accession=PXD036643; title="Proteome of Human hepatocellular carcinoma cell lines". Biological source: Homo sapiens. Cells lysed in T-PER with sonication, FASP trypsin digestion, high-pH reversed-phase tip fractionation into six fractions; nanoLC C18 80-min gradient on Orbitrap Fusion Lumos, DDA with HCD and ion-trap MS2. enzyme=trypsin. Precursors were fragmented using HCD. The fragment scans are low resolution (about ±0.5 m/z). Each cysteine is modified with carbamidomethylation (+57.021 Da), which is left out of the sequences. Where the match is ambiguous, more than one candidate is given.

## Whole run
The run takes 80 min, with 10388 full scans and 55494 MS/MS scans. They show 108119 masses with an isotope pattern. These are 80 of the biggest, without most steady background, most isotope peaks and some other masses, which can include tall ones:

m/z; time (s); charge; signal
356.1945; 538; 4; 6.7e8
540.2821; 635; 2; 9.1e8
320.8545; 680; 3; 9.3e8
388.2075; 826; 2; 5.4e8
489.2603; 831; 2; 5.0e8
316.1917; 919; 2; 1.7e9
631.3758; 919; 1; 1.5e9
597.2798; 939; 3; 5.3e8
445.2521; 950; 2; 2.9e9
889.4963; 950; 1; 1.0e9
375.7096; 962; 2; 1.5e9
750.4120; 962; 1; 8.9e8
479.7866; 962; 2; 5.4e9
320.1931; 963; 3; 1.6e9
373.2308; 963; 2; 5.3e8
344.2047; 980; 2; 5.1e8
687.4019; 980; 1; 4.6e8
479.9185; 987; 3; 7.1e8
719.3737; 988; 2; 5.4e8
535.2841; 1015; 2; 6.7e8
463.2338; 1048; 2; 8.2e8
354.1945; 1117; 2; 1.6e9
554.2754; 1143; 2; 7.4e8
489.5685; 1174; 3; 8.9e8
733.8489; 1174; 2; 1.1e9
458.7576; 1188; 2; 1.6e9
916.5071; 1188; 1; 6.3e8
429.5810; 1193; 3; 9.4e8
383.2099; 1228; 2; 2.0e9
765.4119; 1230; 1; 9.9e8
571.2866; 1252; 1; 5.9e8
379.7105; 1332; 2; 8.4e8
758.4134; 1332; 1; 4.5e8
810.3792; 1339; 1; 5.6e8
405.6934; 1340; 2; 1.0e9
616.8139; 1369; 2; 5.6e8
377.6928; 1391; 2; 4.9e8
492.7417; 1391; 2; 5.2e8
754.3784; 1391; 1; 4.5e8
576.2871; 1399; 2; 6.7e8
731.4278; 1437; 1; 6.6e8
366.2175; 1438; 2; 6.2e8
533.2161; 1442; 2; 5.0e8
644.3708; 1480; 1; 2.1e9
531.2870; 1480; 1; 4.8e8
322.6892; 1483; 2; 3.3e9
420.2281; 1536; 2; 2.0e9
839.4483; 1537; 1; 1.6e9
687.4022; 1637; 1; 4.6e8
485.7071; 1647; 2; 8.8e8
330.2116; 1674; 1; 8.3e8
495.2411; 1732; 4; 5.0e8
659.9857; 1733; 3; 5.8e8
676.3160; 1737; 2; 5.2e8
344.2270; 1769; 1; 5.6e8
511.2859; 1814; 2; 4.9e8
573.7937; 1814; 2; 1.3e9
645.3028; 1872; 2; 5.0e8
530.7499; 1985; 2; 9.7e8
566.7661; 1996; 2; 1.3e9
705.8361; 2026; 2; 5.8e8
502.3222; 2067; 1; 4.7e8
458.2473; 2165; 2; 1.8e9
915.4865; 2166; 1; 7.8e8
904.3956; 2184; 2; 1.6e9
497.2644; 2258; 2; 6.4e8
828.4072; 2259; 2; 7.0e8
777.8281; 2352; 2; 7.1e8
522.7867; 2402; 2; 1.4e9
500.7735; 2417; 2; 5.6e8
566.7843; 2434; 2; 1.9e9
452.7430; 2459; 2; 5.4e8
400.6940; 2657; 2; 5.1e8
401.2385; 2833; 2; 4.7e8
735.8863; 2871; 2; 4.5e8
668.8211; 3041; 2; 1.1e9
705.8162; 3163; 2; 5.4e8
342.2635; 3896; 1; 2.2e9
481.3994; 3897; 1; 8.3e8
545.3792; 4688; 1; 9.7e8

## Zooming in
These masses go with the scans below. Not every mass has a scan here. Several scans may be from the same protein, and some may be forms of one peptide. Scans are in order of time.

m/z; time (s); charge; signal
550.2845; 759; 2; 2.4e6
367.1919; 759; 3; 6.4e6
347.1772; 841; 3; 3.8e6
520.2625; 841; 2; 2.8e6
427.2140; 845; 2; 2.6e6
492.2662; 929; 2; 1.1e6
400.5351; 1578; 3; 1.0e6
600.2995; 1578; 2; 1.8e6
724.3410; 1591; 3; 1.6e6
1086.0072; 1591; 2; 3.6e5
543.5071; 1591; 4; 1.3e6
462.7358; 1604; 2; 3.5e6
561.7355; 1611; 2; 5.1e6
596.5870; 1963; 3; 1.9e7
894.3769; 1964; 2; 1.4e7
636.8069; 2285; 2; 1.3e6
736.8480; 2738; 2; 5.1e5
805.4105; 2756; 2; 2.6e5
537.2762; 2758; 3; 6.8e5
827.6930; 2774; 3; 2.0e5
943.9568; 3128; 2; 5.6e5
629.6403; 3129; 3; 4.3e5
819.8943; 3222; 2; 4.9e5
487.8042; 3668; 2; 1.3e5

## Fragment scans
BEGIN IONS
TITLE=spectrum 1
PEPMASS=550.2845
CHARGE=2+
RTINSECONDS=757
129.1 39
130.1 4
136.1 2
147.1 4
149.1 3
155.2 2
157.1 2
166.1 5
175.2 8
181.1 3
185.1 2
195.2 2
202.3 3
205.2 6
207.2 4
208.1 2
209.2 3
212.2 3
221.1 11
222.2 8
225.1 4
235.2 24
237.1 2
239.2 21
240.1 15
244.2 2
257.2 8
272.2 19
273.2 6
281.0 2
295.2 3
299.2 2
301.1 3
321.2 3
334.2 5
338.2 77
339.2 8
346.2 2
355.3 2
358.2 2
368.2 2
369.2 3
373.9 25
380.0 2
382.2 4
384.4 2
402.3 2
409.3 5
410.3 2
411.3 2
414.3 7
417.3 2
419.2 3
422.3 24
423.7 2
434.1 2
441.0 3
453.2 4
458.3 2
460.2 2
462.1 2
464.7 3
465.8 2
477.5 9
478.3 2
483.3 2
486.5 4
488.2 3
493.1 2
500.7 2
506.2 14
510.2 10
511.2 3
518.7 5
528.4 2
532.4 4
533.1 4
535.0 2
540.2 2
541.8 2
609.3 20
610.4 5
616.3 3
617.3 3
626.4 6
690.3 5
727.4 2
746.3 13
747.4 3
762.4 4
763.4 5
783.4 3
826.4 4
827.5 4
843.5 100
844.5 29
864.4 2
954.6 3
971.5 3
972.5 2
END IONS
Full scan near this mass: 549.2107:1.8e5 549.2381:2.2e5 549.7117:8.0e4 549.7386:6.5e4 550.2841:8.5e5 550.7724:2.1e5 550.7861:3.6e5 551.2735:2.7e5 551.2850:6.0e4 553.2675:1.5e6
Proposed sequence: KQPHVGDYR (prob. 99%)
From: Proteasome activator complex subunit 1 (PSME1, Q06323)
What each peak is: y1 at 175.2, y2 at 338.2, y3 at 453.2, y4 at 510.2, y5 at 609.3, y6 at 746.3, y6^2+ at 373.9, y7 at 843.5, y7^2+ at 422.3, y8 at 971.5, b2 at 257.2, b7 at 762.4, y1-H2O at 157.1, y7-NH3 at 826.4, y8-H2O^2+ at 477.5, b2-H2O at 239.2, imm(Y) at 136.1, y4 isotope at 511.2, y5 isotope at 610.4, y6 isotope at 747.4, y7 isotope at 844.5, y8 isotope at 972.5

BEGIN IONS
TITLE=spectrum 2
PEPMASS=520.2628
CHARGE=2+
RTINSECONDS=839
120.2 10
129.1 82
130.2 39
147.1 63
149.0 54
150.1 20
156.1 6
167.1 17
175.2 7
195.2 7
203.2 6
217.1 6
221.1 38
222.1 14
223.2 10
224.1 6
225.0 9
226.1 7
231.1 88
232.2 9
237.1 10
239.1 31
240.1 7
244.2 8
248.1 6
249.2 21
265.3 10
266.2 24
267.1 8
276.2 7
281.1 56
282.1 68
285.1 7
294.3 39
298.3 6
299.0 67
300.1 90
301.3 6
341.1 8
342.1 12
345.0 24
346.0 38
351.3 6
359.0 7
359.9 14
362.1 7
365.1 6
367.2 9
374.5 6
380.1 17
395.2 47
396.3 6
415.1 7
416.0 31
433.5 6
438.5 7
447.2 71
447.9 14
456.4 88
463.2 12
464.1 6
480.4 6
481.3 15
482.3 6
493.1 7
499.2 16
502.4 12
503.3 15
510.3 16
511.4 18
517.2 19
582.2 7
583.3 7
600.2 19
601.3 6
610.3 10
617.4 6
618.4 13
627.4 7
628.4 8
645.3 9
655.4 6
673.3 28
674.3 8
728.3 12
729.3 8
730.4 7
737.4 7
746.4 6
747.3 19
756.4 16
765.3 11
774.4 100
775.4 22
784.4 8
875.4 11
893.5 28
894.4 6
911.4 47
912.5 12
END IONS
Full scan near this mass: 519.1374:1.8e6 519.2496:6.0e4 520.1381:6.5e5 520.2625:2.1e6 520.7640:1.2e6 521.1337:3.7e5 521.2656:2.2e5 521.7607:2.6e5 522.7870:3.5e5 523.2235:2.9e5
Proposed sequence: KHTYDTFK (prob. 99%)
From: Interferon-related developmental regulator 1 (IFRD1, O00458)
What each peak is: y1 at 147.1, y2 at 294.3, y3 at 395.2, y4 at 510.3, y5 at 673.3, y6 at 774.4, y7 at 911.4, y7^2+ at 456.4, b2 at 266.2, b3 at 367.2, b5 at 645.3, b6 at 746.4, b7 at 893.5, y1-H2O at 129.1, y2-H2O at 276.2, y5-H2O at 655.4, y6-H2O at 756.4, b2-H2O at 248.1, b2-NH3 at 249.2, b5-H2O at 627.4, b6-H2O at 728.3, b7-H2O at 875.4, b7^2+ or y7-H2O^2+ at 447.2, p-H2O^2+ at 511.4, y3 isotope at 396.3, y5 isotope at 674.3, y6 isotope at 775.4, y7 isotope at 912.5

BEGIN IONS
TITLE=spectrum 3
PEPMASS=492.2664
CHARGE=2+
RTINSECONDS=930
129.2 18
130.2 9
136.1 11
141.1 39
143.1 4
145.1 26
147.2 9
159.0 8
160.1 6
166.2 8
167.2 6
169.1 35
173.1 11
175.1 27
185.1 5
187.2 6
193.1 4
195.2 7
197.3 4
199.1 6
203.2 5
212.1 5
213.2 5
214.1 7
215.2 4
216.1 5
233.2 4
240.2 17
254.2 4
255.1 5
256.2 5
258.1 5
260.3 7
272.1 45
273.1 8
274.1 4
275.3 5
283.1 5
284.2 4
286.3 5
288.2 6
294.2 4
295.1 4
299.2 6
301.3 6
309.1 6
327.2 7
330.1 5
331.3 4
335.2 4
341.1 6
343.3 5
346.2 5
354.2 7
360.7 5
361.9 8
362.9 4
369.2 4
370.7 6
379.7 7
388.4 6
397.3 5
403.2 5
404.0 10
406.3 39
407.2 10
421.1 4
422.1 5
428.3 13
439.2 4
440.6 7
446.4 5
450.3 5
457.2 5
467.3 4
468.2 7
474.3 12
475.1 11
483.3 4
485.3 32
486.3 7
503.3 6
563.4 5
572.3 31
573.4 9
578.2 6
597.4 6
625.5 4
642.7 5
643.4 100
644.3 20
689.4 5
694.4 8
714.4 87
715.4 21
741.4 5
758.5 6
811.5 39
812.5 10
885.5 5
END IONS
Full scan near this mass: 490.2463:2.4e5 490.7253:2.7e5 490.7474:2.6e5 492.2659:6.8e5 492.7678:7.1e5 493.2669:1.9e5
Proposed sequence: ATAPTAQAPR (prob. 85%); alternatively ATPATAQAPR (prob. 10%)
The order of two neighbouring residues is in doubt.
From: Multiple epidermal growth factor-like domains protein 9 (MEGF9, Q9H1U4)
What each peak is, assuming the first: y1 at 175.1, y2 at 272.1, y6 at 643.4, y8 at 811.5, y8^2+ at 406.3, b2 at 173.1, y2-H2O at 254.2, y2-NH3 at 255.1, y7-H2O^2+ at 361.9, b8-H2O at 694.4, a2 at 145.1, a3 at 216.1, y6 isotope at 644.3, y8 isotope at 812.5

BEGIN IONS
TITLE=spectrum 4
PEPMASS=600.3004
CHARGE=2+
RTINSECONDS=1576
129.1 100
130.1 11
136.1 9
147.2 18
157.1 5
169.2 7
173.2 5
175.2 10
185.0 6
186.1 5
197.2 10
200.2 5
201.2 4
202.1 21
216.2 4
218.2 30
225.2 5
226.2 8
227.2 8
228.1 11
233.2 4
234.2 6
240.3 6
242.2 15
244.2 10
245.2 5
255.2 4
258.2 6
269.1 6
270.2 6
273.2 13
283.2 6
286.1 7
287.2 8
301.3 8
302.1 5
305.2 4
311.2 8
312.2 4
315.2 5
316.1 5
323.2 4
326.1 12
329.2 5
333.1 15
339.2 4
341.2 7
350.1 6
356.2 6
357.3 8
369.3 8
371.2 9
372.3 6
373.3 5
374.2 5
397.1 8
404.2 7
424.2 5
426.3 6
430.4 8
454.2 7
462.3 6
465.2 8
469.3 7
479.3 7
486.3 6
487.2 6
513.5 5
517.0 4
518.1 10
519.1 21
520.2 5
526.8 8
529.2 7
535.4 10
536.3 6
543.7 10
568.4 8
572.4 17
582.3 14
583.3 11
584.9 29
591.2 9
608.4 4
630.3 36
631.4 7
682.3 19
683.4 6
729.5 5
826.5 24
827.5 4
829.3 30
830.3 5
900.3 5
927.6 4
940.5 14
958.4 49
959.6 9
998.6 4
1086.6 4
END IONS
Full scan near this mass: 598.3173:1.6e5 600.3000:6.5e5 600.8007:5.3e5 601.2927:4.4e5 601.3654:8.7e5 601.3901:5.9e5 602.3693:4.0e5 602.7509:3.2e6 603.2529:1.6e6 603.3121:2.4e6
Proposed sequence: LKEFYGEDAK (prob. 99%)
From: Aldehyde dehydrogenase, dimeric NADP-preferring (ALDH3A1, P30838)
What each peak is: y1 at 147.2, y2 at 218.2, y3 at 333.1, y4 at 462.3, y5 at 519.1, y6 at 682.3, y7 at 829.3, y8 at 958.4, y9 at 1086.6, y9^2+ at 543.7, b2 at 242.2, b3 at 371.2, y1-H2O at 129.1, y2-H2O at 200.2, y3-H2O at 315.2, b2-NH3 at 225.2, p-H2O^2+ at 591.2, imm(Y) at 136.1, y5 isotope at 520.2, y6 isotope at 683.4, y7 isotope at 830.3, y8 isotope at 959.6

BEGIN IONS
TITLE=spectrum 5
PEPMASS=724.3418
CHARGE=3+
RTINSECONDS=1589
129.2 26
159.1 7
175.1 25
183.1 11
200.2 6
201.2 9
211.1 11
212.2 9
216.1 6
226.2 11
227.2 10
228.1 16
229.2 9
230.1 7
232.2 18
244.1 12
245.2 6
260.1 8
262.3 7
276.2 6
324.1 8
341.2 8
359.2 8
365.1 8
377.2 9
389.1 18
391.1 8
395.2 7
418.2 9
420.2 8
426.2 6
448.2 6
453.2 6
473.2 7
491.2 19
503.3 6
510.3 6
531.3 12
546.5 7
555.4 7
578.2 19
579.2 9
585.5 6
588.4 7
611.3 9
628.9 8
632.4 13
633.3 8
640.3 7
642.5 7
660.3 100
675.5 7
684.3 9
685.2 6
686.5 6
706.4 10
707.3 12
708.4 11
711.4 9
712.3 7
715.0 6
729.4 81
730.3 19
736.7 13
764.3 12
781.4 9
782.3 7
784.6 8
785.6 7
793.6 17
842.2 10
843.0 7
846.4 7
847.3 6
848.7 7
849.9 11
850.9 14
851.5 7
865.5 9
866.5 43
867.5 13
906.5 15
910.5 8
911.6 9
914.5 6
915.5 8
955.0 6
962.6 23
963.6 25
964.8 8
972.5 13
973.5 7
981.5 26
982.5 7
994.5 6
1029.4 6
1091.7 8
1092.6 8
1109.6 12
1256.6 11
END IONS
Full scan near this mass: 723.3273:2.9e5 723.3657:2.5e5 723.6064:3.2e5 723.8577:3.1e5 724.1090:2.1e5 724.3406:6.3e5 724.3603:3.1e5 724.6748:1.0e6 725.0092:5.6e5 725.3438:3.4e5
Proposed sequence: INNEDNSQFKDHPTLNER (prob. 99%)
From: Serine/threonine-protein kinase tousled-like 1 (TLK1, Q9UKI8)
What each peak is: y1 at 175.1, y3 at 418.2, y4 at 531.3, y5 at 632.4, y6 at 729.4, y7 at 866.5, y8 at 981.5, y9 at 1109.6, y9^2+ at 555.4, y10 at 1256.6, y10^2+ at 628.9, y12^2+ at 736.7, y13^2+ at 793.6, y14^2+ at 850.9, y16^2+ at 972.5, y17^2+ at 1029.4, b2 at 228.1, y6-H2O at 711.4, y9-NH3 at 1092.6, b2-NH3 at 211.1, b3-H2O at 324.1, b4-H2O at 453.2, a2 at 200.2, b8 or y15^2+ at 915.5, y6 isotope at 730.3, y7 isotope at 867.5, y8 isotope at 982.5

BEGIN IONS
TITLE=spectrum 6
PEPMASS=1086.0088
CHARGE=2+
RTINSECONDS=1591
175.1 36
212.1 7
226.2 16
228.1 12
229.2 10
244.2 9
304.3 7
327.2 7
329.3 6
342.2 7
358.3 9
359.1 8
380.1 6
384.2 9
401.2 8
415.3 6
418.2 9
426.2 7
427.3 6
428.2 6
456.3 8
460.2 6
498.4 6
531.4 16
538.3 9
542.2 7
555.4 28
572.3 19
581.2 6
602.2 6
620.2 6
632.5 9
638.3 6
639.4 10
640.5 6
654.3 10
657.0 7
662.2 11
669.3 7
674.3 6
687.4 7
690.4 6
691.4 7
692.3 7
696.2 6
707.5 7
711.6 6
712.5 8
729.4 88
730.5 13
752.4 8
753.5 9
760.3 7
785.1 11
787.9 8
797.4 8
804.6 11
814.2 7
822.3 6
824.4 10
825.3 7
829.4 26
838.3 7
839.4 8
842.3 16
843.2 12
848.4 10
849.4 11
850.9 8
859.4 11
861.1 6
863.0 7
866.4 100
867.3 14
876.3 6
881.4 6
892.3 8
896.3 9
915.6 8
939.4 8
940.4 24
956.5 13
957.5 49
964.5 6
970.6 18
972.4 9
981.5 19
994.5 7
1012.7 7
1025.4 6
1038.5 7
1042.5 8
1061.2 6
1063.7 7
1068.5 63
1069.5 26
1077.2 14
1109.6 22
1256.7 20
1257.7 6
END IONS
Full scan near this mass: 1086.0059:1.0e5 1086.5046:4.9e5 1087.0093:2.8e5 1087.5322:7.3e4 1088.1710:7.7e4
Same neutral mass as scan 5, at another charge and at about the same time. Recurring here: scan 5's y6, y7, y8, y9, y9^2+, y10, y14^2+ and y16^2+.
Proposed sequence: INNEDNSQFKDHPTLNER (prob. 99%)
From: Serine/threonine-protein kinase tousled-like 1 (TLK1, Q9UKI8)
What each peak is: y1 at 175.1, y2 at 304.3, y3 at 418.2, y4 at 531.4, y5 at 632.5, y6 at 729.4, y7 at 866.4, y8 at 981.5, y9 at 1109.6, y9^2+ at 555.4, y10 at 1256.7, y14^2+ at 850.9, y16^2+ at 972.4, b2 at 228.1, b3 at 342.2, y3-NH3 at 401.2, y7-H2O at 848.4, y7-NH3 at 849.4, y8-NH3 at 964.5, p-H2O^2+ at 1077.2, y6 isotope at 730.5, y7 isotope at 867.3, y10 isotope at 1257.7

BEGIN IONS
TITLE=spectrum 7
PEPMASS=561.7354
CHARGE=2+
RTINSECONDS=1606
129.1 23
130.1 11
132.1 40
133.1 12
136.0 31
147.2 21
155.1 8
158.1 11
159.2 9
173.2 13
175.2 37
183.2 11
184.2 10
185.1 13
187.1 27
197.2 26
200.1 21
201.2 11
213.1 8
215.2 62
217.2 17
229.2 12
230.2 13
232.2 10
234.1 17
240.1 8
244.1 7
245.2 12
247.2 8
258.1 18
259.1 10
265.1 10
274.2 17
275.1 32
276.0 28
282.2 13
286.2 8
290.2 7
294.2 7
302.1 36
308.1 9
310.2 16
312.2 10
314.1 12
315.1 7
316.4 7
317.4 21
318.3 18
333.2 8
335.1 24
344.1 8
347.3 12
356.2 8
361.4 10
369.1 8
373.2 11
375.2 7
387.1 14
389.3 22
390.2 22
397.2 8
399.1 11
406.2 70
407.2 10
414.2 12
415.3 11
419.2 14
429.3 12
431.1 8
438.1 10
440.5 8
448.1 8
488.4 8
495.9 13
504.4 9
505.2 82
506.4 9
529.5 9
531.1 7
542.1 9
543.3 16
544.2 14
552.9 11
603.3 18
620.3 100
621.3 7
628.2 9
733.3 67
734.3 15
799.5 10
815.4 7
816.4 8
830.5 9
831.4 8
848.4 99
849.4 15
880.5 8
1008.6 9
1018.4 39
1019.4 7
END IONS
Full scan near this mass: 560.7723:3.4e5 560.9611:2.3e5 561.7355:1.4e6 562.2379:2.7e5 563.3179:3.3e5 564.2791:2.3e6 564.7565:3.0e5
Proposed sequence: NCDLDVACR (prob. 99%)
From: Aldehyde dehydrogenase, dimeric NADP-preferring (ALDH3A1, P30838)
What each peak is: y1 at 175.2, y2 at 335.1, y3 at 406.2, y4 at 505.2, y5 at 620.3, y6 at 733.3, y7 at 848.4, b2 at 275.1, y1-NH3 at 158.1, y4-NH3 at 488.4, b2-NH3 at 258.1, b3-NH3 at 373.2, a2 at 247.2, p-H2O^2+ at 552.9, y3 isotope at 407.2, y4 isotope at 506.4, y5 isotope at 621.3, y6 isotope at 734.3, y7 isotope at 849.4

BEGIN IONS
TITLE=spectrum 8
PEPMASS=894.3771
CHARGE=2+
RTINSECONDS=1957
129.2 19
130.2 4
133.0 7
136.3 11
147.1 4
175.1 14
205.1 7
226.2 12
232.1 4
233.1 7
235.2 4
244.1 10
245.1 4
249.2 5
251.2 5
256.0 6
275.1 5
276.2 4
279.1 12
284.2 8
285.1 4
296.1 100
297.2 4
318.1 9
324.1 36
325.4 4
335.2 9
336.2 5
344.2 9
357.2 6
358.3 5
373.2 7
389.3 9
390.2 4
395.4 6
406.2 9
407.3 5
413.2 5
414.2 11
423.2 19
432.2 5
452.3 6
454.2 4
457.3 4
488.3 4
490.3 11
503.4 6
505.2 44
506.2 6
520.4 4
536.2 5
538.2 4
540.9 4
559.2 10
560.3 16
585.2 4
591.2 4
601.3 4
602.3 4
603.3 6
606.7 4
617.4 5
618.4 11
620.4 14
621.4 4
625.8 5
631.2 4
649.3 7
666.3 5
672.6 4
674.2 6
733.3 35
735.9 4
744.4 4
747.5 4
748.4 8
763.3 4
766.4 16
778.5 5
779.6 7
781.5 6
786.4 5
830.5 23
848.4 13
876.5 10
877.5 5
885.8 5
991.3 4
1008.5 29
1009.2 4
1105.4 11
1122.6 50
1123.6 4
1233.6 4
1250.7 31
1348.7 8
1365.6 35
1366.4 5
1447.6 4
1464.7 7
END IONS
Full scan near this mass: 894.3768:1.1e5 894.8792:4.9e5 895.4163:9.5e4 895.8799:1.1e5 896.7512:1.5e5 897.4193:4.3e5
Compared with scan 7, this peptide measures about 665.28 Da heavier. Shared peaks include that scan's y1, y2, y3, y4, y5, y6 and y7.
Proposed sequence: CYVDKNCDLDVACR (prob. 99%)
From: Aldehyde dehydrogenase, dimeric NADP-preferring (ALDH3A1, P30838)
What each peak is: y1 at 175.1, y2 at 335.2, y3 at 406.2, y4 at 505.2, y5 at 620.4, y6 at 733.3, y7 at 848.4, y8 at 1008.5, y9 at 1122.6, y10 at 1250.7, y10^2+ at 625.8, y11 at 1365.6, y12 at 1464.7, b2 at 324.1, b3 at 423.2, b4 at 538.2, b5 at 666.3, y2-NH3 at 318.1, y3-NH3 at 389.3, y4-NH3 at 488.3, y5-NH3 at 603.3, y7-H2O at 830.5, y8-NH3 at 991.3, y9-NH3 at 1105.4, y10-NH3 at 1233.6, y11-NH3 at 1348.7, y12-NH3 at 1447.6, b5-NH3 at 649.3, b6-NH3 at 763.3, a1 at 133.0, a2 at 296.1, imm(Y) at 136.3, y4 isotope at 506.2, y5 isotope at 621.4, y9 isotope at 1123.6, y11 isotope at 1366.4

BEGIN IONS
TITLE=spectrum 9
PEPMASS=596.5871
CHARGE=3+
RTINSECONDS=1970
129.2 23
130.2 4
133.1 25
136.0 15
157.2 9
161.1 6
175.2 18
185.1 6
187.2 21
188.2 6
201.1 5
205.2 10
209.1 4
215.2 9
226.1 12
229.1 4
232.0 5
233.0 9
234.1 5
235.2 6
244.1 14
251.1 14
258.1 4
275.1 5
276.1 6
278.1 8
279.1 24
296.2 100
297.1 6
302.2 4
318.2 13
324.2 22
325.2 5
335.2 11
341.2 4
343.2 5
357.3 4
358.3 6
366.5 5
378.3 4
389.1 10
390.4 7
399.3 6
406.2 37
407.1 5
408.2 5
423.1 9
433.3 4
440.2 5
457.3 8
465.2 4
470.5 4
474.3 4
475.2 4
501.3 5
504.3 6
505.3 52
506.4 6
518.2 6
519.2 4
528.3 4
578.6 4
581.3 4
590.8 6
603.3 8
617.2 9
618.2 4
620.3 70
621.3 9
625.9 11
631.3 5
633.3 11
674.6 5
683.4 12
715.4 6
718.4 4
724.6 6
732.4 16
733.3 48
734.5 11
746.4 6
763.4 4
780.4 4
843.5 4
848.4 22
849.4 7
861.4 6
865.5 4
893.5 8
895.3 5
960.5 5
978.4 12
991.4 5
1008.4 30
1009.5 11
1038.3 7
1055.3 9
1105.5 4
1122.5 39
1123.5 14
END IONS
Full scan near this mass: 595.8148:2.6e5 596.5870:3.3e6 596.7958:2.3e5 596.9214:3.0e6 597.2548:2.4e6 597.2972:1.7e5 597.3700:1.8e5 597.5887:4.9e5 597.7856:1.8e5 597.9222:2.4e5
Same neutral mass as scan 8, at another charge and at about the same time. Shared peaks include scan 8's y3, y4, y5, y6, y7, y8, y9 and y10^2+.
Proposed sequence: CYVDKNCDLDVACR (prob. 99%)
From: Aldehyde dehydrogenase, dimeric NADP-preferring (ALDH3A1, P30838)
What each peak is: y1 at 175.2, y2 at 335.2, y3 at 406.2, y4 at 505.3, y5 at 620.3, y6 at 733.3, y7 at 848.4, y8 at 1008.4, y9 at 1122.5, y10^2+ at 625.9, b2 at 324.2, b3 at 423.1, b6 at 780.4, b8 at 1055.3, b8^2+ at 528.3, y1-H2O at 157.2, y2-NH3 at 318.2, y3-NH3 at 389.1, y5-NH3 at 603.3, y6-H2O at 715.4, b6-NH3 at 763.4, b10-H2O^2+ at 633.3, a1 at 133.1, a2 at 296.2, imm(Y) at 136.0, y3 isotope at 407.1, y4 isotope at 506.4, y5 isotope at 621.3, y6 isotope at 734.5, y7 isotope at 849.4, y8 isotope at 1009.5, y9 isotope at 1123.5

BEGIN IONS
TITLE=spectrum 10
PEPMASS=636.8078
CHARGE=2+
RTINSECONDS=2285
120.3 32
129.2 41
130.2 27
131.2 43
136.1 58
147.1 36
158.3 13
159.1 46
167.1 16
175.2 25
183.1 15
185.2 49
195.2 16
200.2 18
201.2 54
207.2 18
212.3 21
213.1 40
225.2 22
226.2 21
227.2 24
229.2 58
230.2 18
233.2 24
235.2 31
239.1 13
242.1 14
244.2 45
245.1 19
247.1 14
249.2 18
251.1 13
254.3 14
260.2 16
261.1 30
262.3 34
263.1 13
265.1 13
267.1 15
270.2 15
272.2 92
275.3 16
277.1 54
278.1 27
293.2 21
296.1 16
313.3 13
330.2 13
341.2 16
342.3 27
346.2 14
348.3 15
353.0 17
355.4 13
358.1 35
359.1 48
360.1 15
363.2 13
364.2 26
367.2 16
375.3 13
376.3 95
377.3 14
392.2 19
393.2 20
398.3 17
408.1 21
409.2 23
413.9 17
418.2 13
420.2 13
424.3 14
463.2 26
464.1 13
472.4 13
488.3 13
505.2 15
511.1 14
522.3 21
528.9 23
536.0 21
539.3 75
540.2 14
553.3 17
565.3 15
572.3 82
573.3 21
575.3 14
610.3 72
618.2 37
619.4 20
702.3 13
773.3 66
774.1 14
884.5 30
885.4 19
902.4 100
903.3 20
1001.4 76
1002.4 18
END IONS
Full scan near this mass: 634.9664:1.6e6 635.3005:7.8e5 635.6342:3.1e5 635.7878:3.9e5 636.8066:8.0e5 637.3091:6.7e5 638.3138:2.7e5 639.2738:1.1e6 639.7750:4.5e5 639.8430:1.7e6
Proposed sequence: SAIVEYAYNDK (prob. 99%)
From: Pumilio homolog 3 (PUM3, Q15397)
What each peak is: y1 at 147.1, y2 at 262.3, y3 at 376.3, y4 at 539.3, y5 at 610.3, y6 at 773.3, y7 at 902.4, y8 at 1001.4, b2 at 159.1, b3 at 272.2, y1-H2O at 129.2, y4-NH3 at 522.3, b3-H2O at 254.3, a2 at 131.2, a3 at 244.2, imm(Y) at 136.1, y3 isotope at 377.3, y4 isotope at 540.2, y7 isotope at 903.3, y8 isotope at 1002.4

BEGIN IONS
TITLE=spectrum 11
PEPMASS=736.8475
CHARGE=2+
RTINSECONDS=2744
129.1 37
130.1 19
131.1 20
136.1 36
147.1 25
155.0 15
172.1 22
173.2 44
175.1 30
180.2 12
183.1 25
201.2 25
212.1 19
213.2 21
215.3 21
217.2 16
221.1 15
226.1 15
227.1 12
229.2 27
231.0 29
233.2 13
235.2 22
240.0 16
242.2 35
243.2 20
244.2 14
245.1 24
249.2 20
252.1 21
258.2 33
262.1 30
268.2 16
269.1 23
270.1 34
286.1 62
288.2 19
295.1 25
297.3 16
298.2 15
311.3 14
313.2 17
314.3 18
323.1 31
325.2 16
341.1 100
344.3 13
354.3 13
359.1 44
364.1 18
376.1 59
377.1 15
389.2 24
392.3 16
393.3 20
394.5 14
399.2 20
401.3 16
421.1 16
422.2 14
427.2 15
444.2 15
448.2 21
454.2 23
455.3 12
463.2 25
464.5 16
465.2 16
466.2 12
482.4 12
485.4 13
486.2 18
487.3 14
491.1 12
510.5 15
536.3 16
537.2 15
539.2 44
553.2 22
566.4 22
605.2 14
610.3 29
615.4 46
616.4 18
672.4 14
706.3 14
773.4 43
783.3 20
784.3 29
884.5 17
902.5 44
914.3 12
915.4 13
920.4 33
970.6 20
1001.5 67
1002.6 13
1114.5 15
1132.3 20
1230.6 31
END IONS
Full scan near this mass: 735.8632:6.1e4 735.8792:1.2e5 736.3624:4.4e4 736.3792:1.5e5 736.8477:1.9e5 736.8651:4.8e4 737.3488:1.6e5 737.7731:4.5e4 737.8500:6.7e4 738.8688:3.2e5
Relative to scan 10, the neutral mass is about 200.08 Da heavier. Shared peaks include scan 10's y1, y2, y3, y4, y5, y6, y7 and y8. Shifted by that mass: scan 10's b2 to 359.1 (b4 here).
Proposed sequence: EASAIVEYAYNDK (prob. 99%)
From: Pumilio homolog 3 (PUM3, Q15397)
What each peak is: y1 at 147.1, y2 at 262.1, y3 at 376.1, y4 at 539.2, y5 at 610.3, y6 at 773.4, y7 at 902.5, y8 at 1001.5, y9 at 1114.5, b3 at 288.2, b4 at 359.1, y1-H2O at 129.1, y2-NH3 at 245.1, b2-H2O at 183.1, b3-H2O at 270.1, b4-H2O at 341.1, b5-H2O at 454.2, a2 at 173.2, a5 at 444.2, y12^2+ or a7 at 672.4, imm(Y) at 136.1, y3 isotope at 377.1, y8 isotope at 1002.6

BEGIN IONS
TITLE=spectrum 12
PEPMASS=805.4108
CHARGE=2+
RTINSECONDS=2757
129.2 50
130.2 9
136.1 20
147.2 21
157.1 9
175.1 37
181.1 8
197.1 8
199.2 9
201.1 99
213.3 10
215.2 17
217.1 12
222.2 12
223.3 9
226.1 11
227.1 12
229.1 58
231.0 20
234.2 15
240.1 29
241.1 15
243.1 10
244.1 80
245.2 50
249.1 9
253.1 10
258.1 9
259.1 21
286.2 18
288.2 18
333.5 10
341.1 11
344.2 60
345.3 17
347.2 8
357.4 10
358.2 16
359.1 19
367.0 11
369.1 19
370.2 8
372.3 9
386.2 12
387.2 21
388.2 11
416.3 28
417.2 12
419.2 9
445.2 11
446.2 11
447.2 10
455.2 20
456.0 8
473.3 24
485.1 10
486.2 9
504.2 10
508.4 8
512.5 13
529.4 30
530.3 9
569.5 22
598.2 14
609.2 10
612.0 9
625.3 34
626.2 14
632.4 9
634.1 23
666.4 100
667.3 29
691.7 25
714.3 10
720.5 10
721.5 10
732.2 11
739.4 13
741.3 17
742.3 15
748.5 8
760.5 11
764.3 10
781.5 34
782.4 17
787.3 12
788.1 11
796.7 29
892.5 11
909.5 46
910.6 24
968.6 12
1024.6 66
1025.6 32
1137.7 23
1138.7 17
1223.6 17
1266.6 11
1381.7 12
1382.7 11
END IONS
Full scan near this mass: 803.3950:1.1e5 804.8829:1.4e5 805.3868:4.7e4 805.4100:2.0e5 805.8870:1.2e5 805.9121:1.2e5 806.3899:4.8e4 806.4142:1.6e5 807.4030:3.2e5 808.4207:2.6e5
Proposed sequence: DLDELDKDHLQLR (prob. 99%)
From: Nesprin-2 (SYNE2, Q8WXH0)
What each peak is: y1 at 175.1, y2 at 288.2, y3 at 416.3, y4 at 529.4, y5 at 666.4, y6 at 781.5, y7 at 909.5, y8 at 1024.6, y9 at 1137.7, y9^2+ at 569.5, y10 at 1266.6, y10^2+ at 634.1, y11 at 1381.7, b2 at 229.1, b3 at 344.2, b4 at 473.3, y1-H2O at 157.1, y7-NH3 at 892.5, b4-H2O at 455.2, a2 at 201.1, a4 at 445.2, p-H2O^2+ at 796.7, y4 isotope at 530.3, y5 isotope at 667.3, y6 isotope at 782.4, y7 isotope at 910.6, y8 isotope at 1025.6, y9 isotope at 1138.7, y11 isotope at 1382.7

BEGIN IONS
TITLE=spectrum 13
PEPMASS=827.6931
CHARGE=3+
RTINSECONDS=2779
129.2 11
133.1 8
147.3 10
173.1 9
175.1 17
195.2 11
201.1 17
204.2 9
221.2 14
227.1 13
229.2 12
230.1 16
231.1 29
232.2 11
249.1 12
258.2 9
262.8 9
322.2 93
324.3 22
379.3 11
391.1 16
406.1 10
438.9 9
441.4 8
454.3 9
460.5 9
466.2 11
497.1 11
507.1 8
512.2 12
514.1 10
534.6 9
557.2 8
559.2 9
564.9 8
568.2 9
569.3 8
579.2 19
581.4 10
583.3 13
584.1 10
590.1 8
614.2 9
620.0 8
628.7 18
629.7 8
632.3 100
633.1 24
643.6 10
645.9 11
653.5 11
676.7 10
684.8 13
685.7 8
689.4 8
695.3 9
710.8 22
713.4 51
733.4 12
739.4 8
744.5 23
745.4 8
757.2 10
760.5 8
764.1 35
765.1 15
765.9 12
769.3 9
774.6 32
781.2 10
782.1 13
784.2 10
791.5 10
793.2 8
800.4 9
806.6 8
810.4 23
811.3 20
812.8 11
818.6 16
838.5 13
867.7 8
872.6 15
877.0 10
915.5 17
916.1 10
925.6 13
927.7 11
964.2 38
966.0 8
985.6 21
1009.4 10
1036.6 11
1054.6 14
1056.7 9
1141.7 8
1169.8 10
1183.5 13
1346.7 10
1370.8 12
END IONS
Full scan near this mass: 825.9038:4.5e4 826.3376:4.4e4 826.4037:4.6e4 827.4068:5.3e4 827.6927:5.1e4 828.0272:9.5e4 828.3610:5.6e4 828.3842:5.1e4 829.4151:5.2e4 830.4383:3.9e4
Proposed sequence: ACPPEPPPEHWEEDASWGPHR (prob. 99%)
From: Beta-1,4-galactosyltransferase 7 (B4GALT7, Q9UBV7)
What each peak is: y1 at 175.1, y4 at 466.2, y6 at 739.4, y7 at 810.4, y8 at 925.6, y9 at 1054.6, y10 at 1183.5, y13^2+ at 818.6, y16^2+ at 964.2, b10^2+ at 557.2, y15^2+ or b16^2+ at 915.5

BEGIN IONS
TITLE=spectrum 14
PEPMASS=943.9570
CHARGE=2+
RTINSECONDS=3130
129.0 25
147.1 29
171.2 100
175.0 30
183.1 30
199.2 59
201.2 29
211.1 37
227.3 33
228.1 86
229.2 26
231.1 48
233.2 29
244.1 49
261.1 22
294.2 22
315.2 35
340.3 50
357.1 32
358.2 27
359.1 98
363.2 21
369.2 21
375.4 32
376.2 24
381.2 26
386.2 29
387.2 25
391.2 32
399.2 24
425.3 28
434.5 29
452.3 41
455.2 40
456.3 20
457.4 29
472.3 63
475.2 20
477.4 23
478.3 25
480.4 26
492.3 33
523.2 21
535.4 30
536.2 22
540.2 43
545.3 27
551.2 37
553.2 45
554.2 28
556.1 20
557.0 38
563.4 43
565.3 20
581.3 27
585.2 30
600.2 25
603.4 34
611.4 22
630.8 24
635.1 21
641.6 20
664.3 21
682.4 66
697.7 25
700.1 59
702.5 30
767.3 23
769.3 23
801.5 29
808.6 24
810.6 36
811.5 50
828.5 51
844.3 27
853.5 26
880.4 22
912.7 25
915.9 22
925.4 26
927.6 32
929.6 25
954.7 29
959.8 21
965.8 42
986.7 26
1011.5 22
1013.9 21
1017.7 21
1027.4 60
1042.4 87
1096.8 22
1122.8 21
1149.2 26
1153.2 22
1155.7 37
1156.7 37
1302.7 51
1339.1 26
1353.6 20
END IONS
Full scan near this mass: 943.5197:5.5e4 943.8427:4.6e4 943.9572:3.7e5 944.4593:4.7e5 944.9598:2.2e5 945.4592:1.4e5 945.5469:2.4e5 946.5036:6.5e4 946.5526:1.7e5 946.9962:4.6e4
Proposed sequence: LNEDIFIVDQHATDEK (prob. 98%)
From: Mismatch repair endonuclease PMS2 (PMS2, P54278)
What each peak is: y1 at 147.1, y3 at 391.2, y4 at 492.3, y5 at 563.4, y7 at 828.5, y9 at 1042.4, y10 at 1155.7, y11 at 1302.7, b2 at 228.1, b3 at 357.1, b4 at 472.3, b5 at 585.2, y4-NH3 at 475.2, y5-H2O at 545.3, b2-NH3 at 211.1, b4-NH3 at 455.2

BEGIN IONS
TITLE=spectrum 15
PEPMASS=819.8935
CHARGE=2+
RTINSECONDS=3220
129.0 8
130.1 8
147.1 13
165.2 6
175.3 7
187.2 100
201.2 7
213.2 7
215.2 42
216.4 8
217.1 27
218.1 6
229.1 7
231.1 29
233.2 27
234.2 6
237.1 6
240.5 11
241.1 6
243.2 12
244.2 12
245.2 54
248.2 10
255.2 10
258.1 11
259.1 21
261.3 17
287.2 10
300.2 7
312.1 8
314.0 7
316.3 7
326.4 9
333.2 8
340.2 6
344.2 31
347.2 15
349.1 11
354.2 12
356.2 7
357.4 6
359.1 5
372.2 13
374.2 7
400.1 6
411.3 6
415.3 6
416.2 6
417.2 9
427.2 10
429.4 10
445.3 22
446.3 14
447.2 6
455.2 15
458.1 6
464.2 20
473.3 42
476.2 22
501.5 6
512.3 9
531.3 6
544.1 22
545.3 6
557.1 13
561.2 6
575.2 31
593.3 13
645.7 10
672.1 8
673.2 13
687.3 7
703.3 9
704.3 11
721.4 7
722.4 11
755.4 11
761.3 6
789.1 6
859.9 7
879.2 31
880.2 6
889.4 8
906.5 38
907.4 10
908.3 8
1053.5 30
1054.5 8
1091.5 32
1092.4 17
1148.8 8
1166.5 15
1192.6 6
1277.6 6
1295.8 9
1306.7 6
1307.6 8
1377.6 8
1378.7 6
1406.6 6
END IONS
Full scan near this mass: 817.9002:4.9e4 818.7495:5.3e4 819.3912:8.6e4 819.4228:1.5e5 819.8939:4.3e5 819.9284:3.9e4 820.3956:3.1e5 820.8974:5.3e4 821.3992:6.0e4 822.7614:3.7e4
Proposed sequence: TIEELFGQQEDTTK (prob. 99%)
From: FH2 domain-containing protein 1 (FHDC1, Q9C0D6)
What each peak is: y1 at 147.1, y2 at 248.2, y3 at 349.1, y4 at 464.2, y5 at 593.3, y6 at 721.4, y8 at 906.5, y9 at 1053.5, y10 at 1166.5, y11 at 1295.8, b2 at 215.2, b3 at 344.2, b4 at 473.3, y2-NH3 at 231.1, y6-H2O at 703.3, y6-NH3 at 704.3, y8-NH3 at 889.4, y11-H2O at 1277.6, y12-H2O at 1406.6, b4-H2O at 455.2, a2 at 187.2, a3 at 316.3, y8 isotope at 907.4, y9 isotope at 1054.5

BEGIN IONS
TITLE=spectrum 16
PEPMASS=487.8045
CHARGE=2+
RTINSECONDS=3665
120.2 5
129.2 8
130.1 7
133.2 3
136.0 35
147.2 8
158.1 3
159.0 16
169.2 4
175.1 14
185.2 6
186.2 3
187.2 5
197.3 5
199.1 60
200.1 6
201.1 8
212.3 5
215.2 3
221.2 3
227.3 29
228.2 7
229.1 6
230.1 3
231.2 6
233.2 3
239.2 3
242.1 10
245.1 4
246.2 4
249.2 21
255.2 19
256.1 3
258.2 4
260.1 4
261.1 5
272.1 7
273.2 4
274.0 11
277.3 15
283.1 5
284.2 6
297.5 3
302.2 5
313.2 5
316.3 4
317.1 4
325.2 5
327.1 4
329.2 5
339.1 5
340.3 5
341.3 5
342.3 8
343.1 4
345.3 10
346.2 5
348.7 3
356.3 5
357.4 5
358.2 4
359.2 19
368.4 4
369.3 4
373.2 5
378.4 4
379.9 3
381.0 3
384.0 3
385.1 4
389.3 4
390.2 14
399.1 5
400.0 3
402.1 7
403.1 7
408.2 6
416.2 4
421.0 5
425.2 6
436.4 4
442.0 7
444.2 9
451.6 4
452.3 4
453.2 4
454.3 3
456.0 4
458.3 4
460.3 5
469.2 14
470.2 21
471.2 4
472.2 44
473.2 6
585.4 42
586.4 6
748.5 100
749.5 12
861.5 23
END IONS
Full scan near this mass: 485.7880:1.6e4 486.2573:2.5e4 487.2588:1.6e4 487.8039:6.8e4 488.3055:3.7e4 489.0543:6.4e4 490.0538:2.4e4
Proposed sequence: LLYLLSPR (prob. 99%)
From: Pumilio homolog 3 (PUM3, Q15397)
What each peak is: y1 at 175.1, y2 at 272.1, y3 at 359.2, y4 at 472.2, y5 at 585.4, y6 at 748.5, y7 at 861.5, b2 at 227.3, b3 at 390.2, y1-NH3 at 158.1, y2-NH3 at 255.2, a2 at 199.1, imm(Y) at 136.0, y4 isotope at 473.2, y5 isotope at 586.4, y6 isotope at 749.5

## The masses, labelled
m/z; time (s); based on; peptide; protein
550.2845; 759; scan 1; KQPHVGDYR; PSME1
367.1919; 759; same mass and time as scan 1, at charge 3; KQPHVGDYR; PSME1
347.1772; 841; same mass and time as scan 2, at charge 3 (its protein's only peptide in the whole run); KHTYDTFK; IFRD1 (rests on one peptide)
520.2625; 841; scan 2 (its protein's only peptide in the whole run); KHTYDTFK; IFRD1 (rests on one peptide)
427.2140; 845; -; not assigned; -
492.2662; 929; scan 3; ATAPTAQAPR; MEGF9
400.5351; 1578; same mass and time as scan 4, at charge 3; LKEFYGEDAK; ALDH3A1
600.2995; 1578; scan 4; LKEFYGEDAK; ALDH3A1
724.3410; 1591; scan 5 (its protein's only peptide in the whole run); INNEDNSQFKDHPTLNER; TLK1 (rests on one peptide)
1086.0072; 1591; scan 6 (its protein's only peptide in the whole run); INNEDNSQFKDHPTLNER; TLK1 (rests on one peptide)
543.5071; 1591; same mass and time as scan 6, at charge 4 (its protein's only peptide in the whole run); INNEDNSQFKDHPTLNER; TLK1 (rests on one peptide)
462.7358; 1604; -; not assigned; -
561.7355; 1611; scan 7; NCDLDVACR; ALDH3A1
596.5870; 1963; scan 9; CYVDKNCDLDVACR; ALDH3A1
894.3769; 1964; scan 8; CYVDKNCDLDVACR; ALDH3A1
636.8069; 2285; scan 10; SAIVEYAYNDK; PUM3
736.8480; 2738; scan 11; EASAIVEYAYNDK; PUM3
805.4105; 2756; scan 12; DLDELDKDHLQLR; SYNE2
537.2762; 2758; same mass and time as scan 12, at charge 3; DLDELDKDHLQLR; SYNE2
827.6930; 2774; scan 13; ACPPEPPPEHWEEDASWGPHR; B4GALT7
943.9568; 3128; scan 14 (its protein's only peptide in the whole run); LNEDIFIVDQHATDEK; PMS2 (rests on one peptide)
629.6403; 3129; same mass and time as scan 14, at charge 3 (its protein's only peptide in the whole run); LNEDIFIVDQHATDEK; PMS2 (rests on one peptide)
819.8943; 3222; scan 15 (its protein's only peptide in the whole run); TIEELFGQQEDTTK; FHDC1 (rests on one peptide)
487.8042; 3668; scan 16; LLYLLSPR; PUM3

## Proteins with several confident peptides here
- Scans 4, 7, 8 and 9: 3 peptides of Aldehyde dehydrogenase, dimeric NADP-preferring (ALDH3A1, P30838). These scans cover residues 217-230 and 268-277 of its 453 residues.
- Scans 10, 11 and 16: 3 peptides of Pumilio homolog 3 (PUM3, Q15397). These scans cover residues 250-262 and 442-449 of its 648 residues.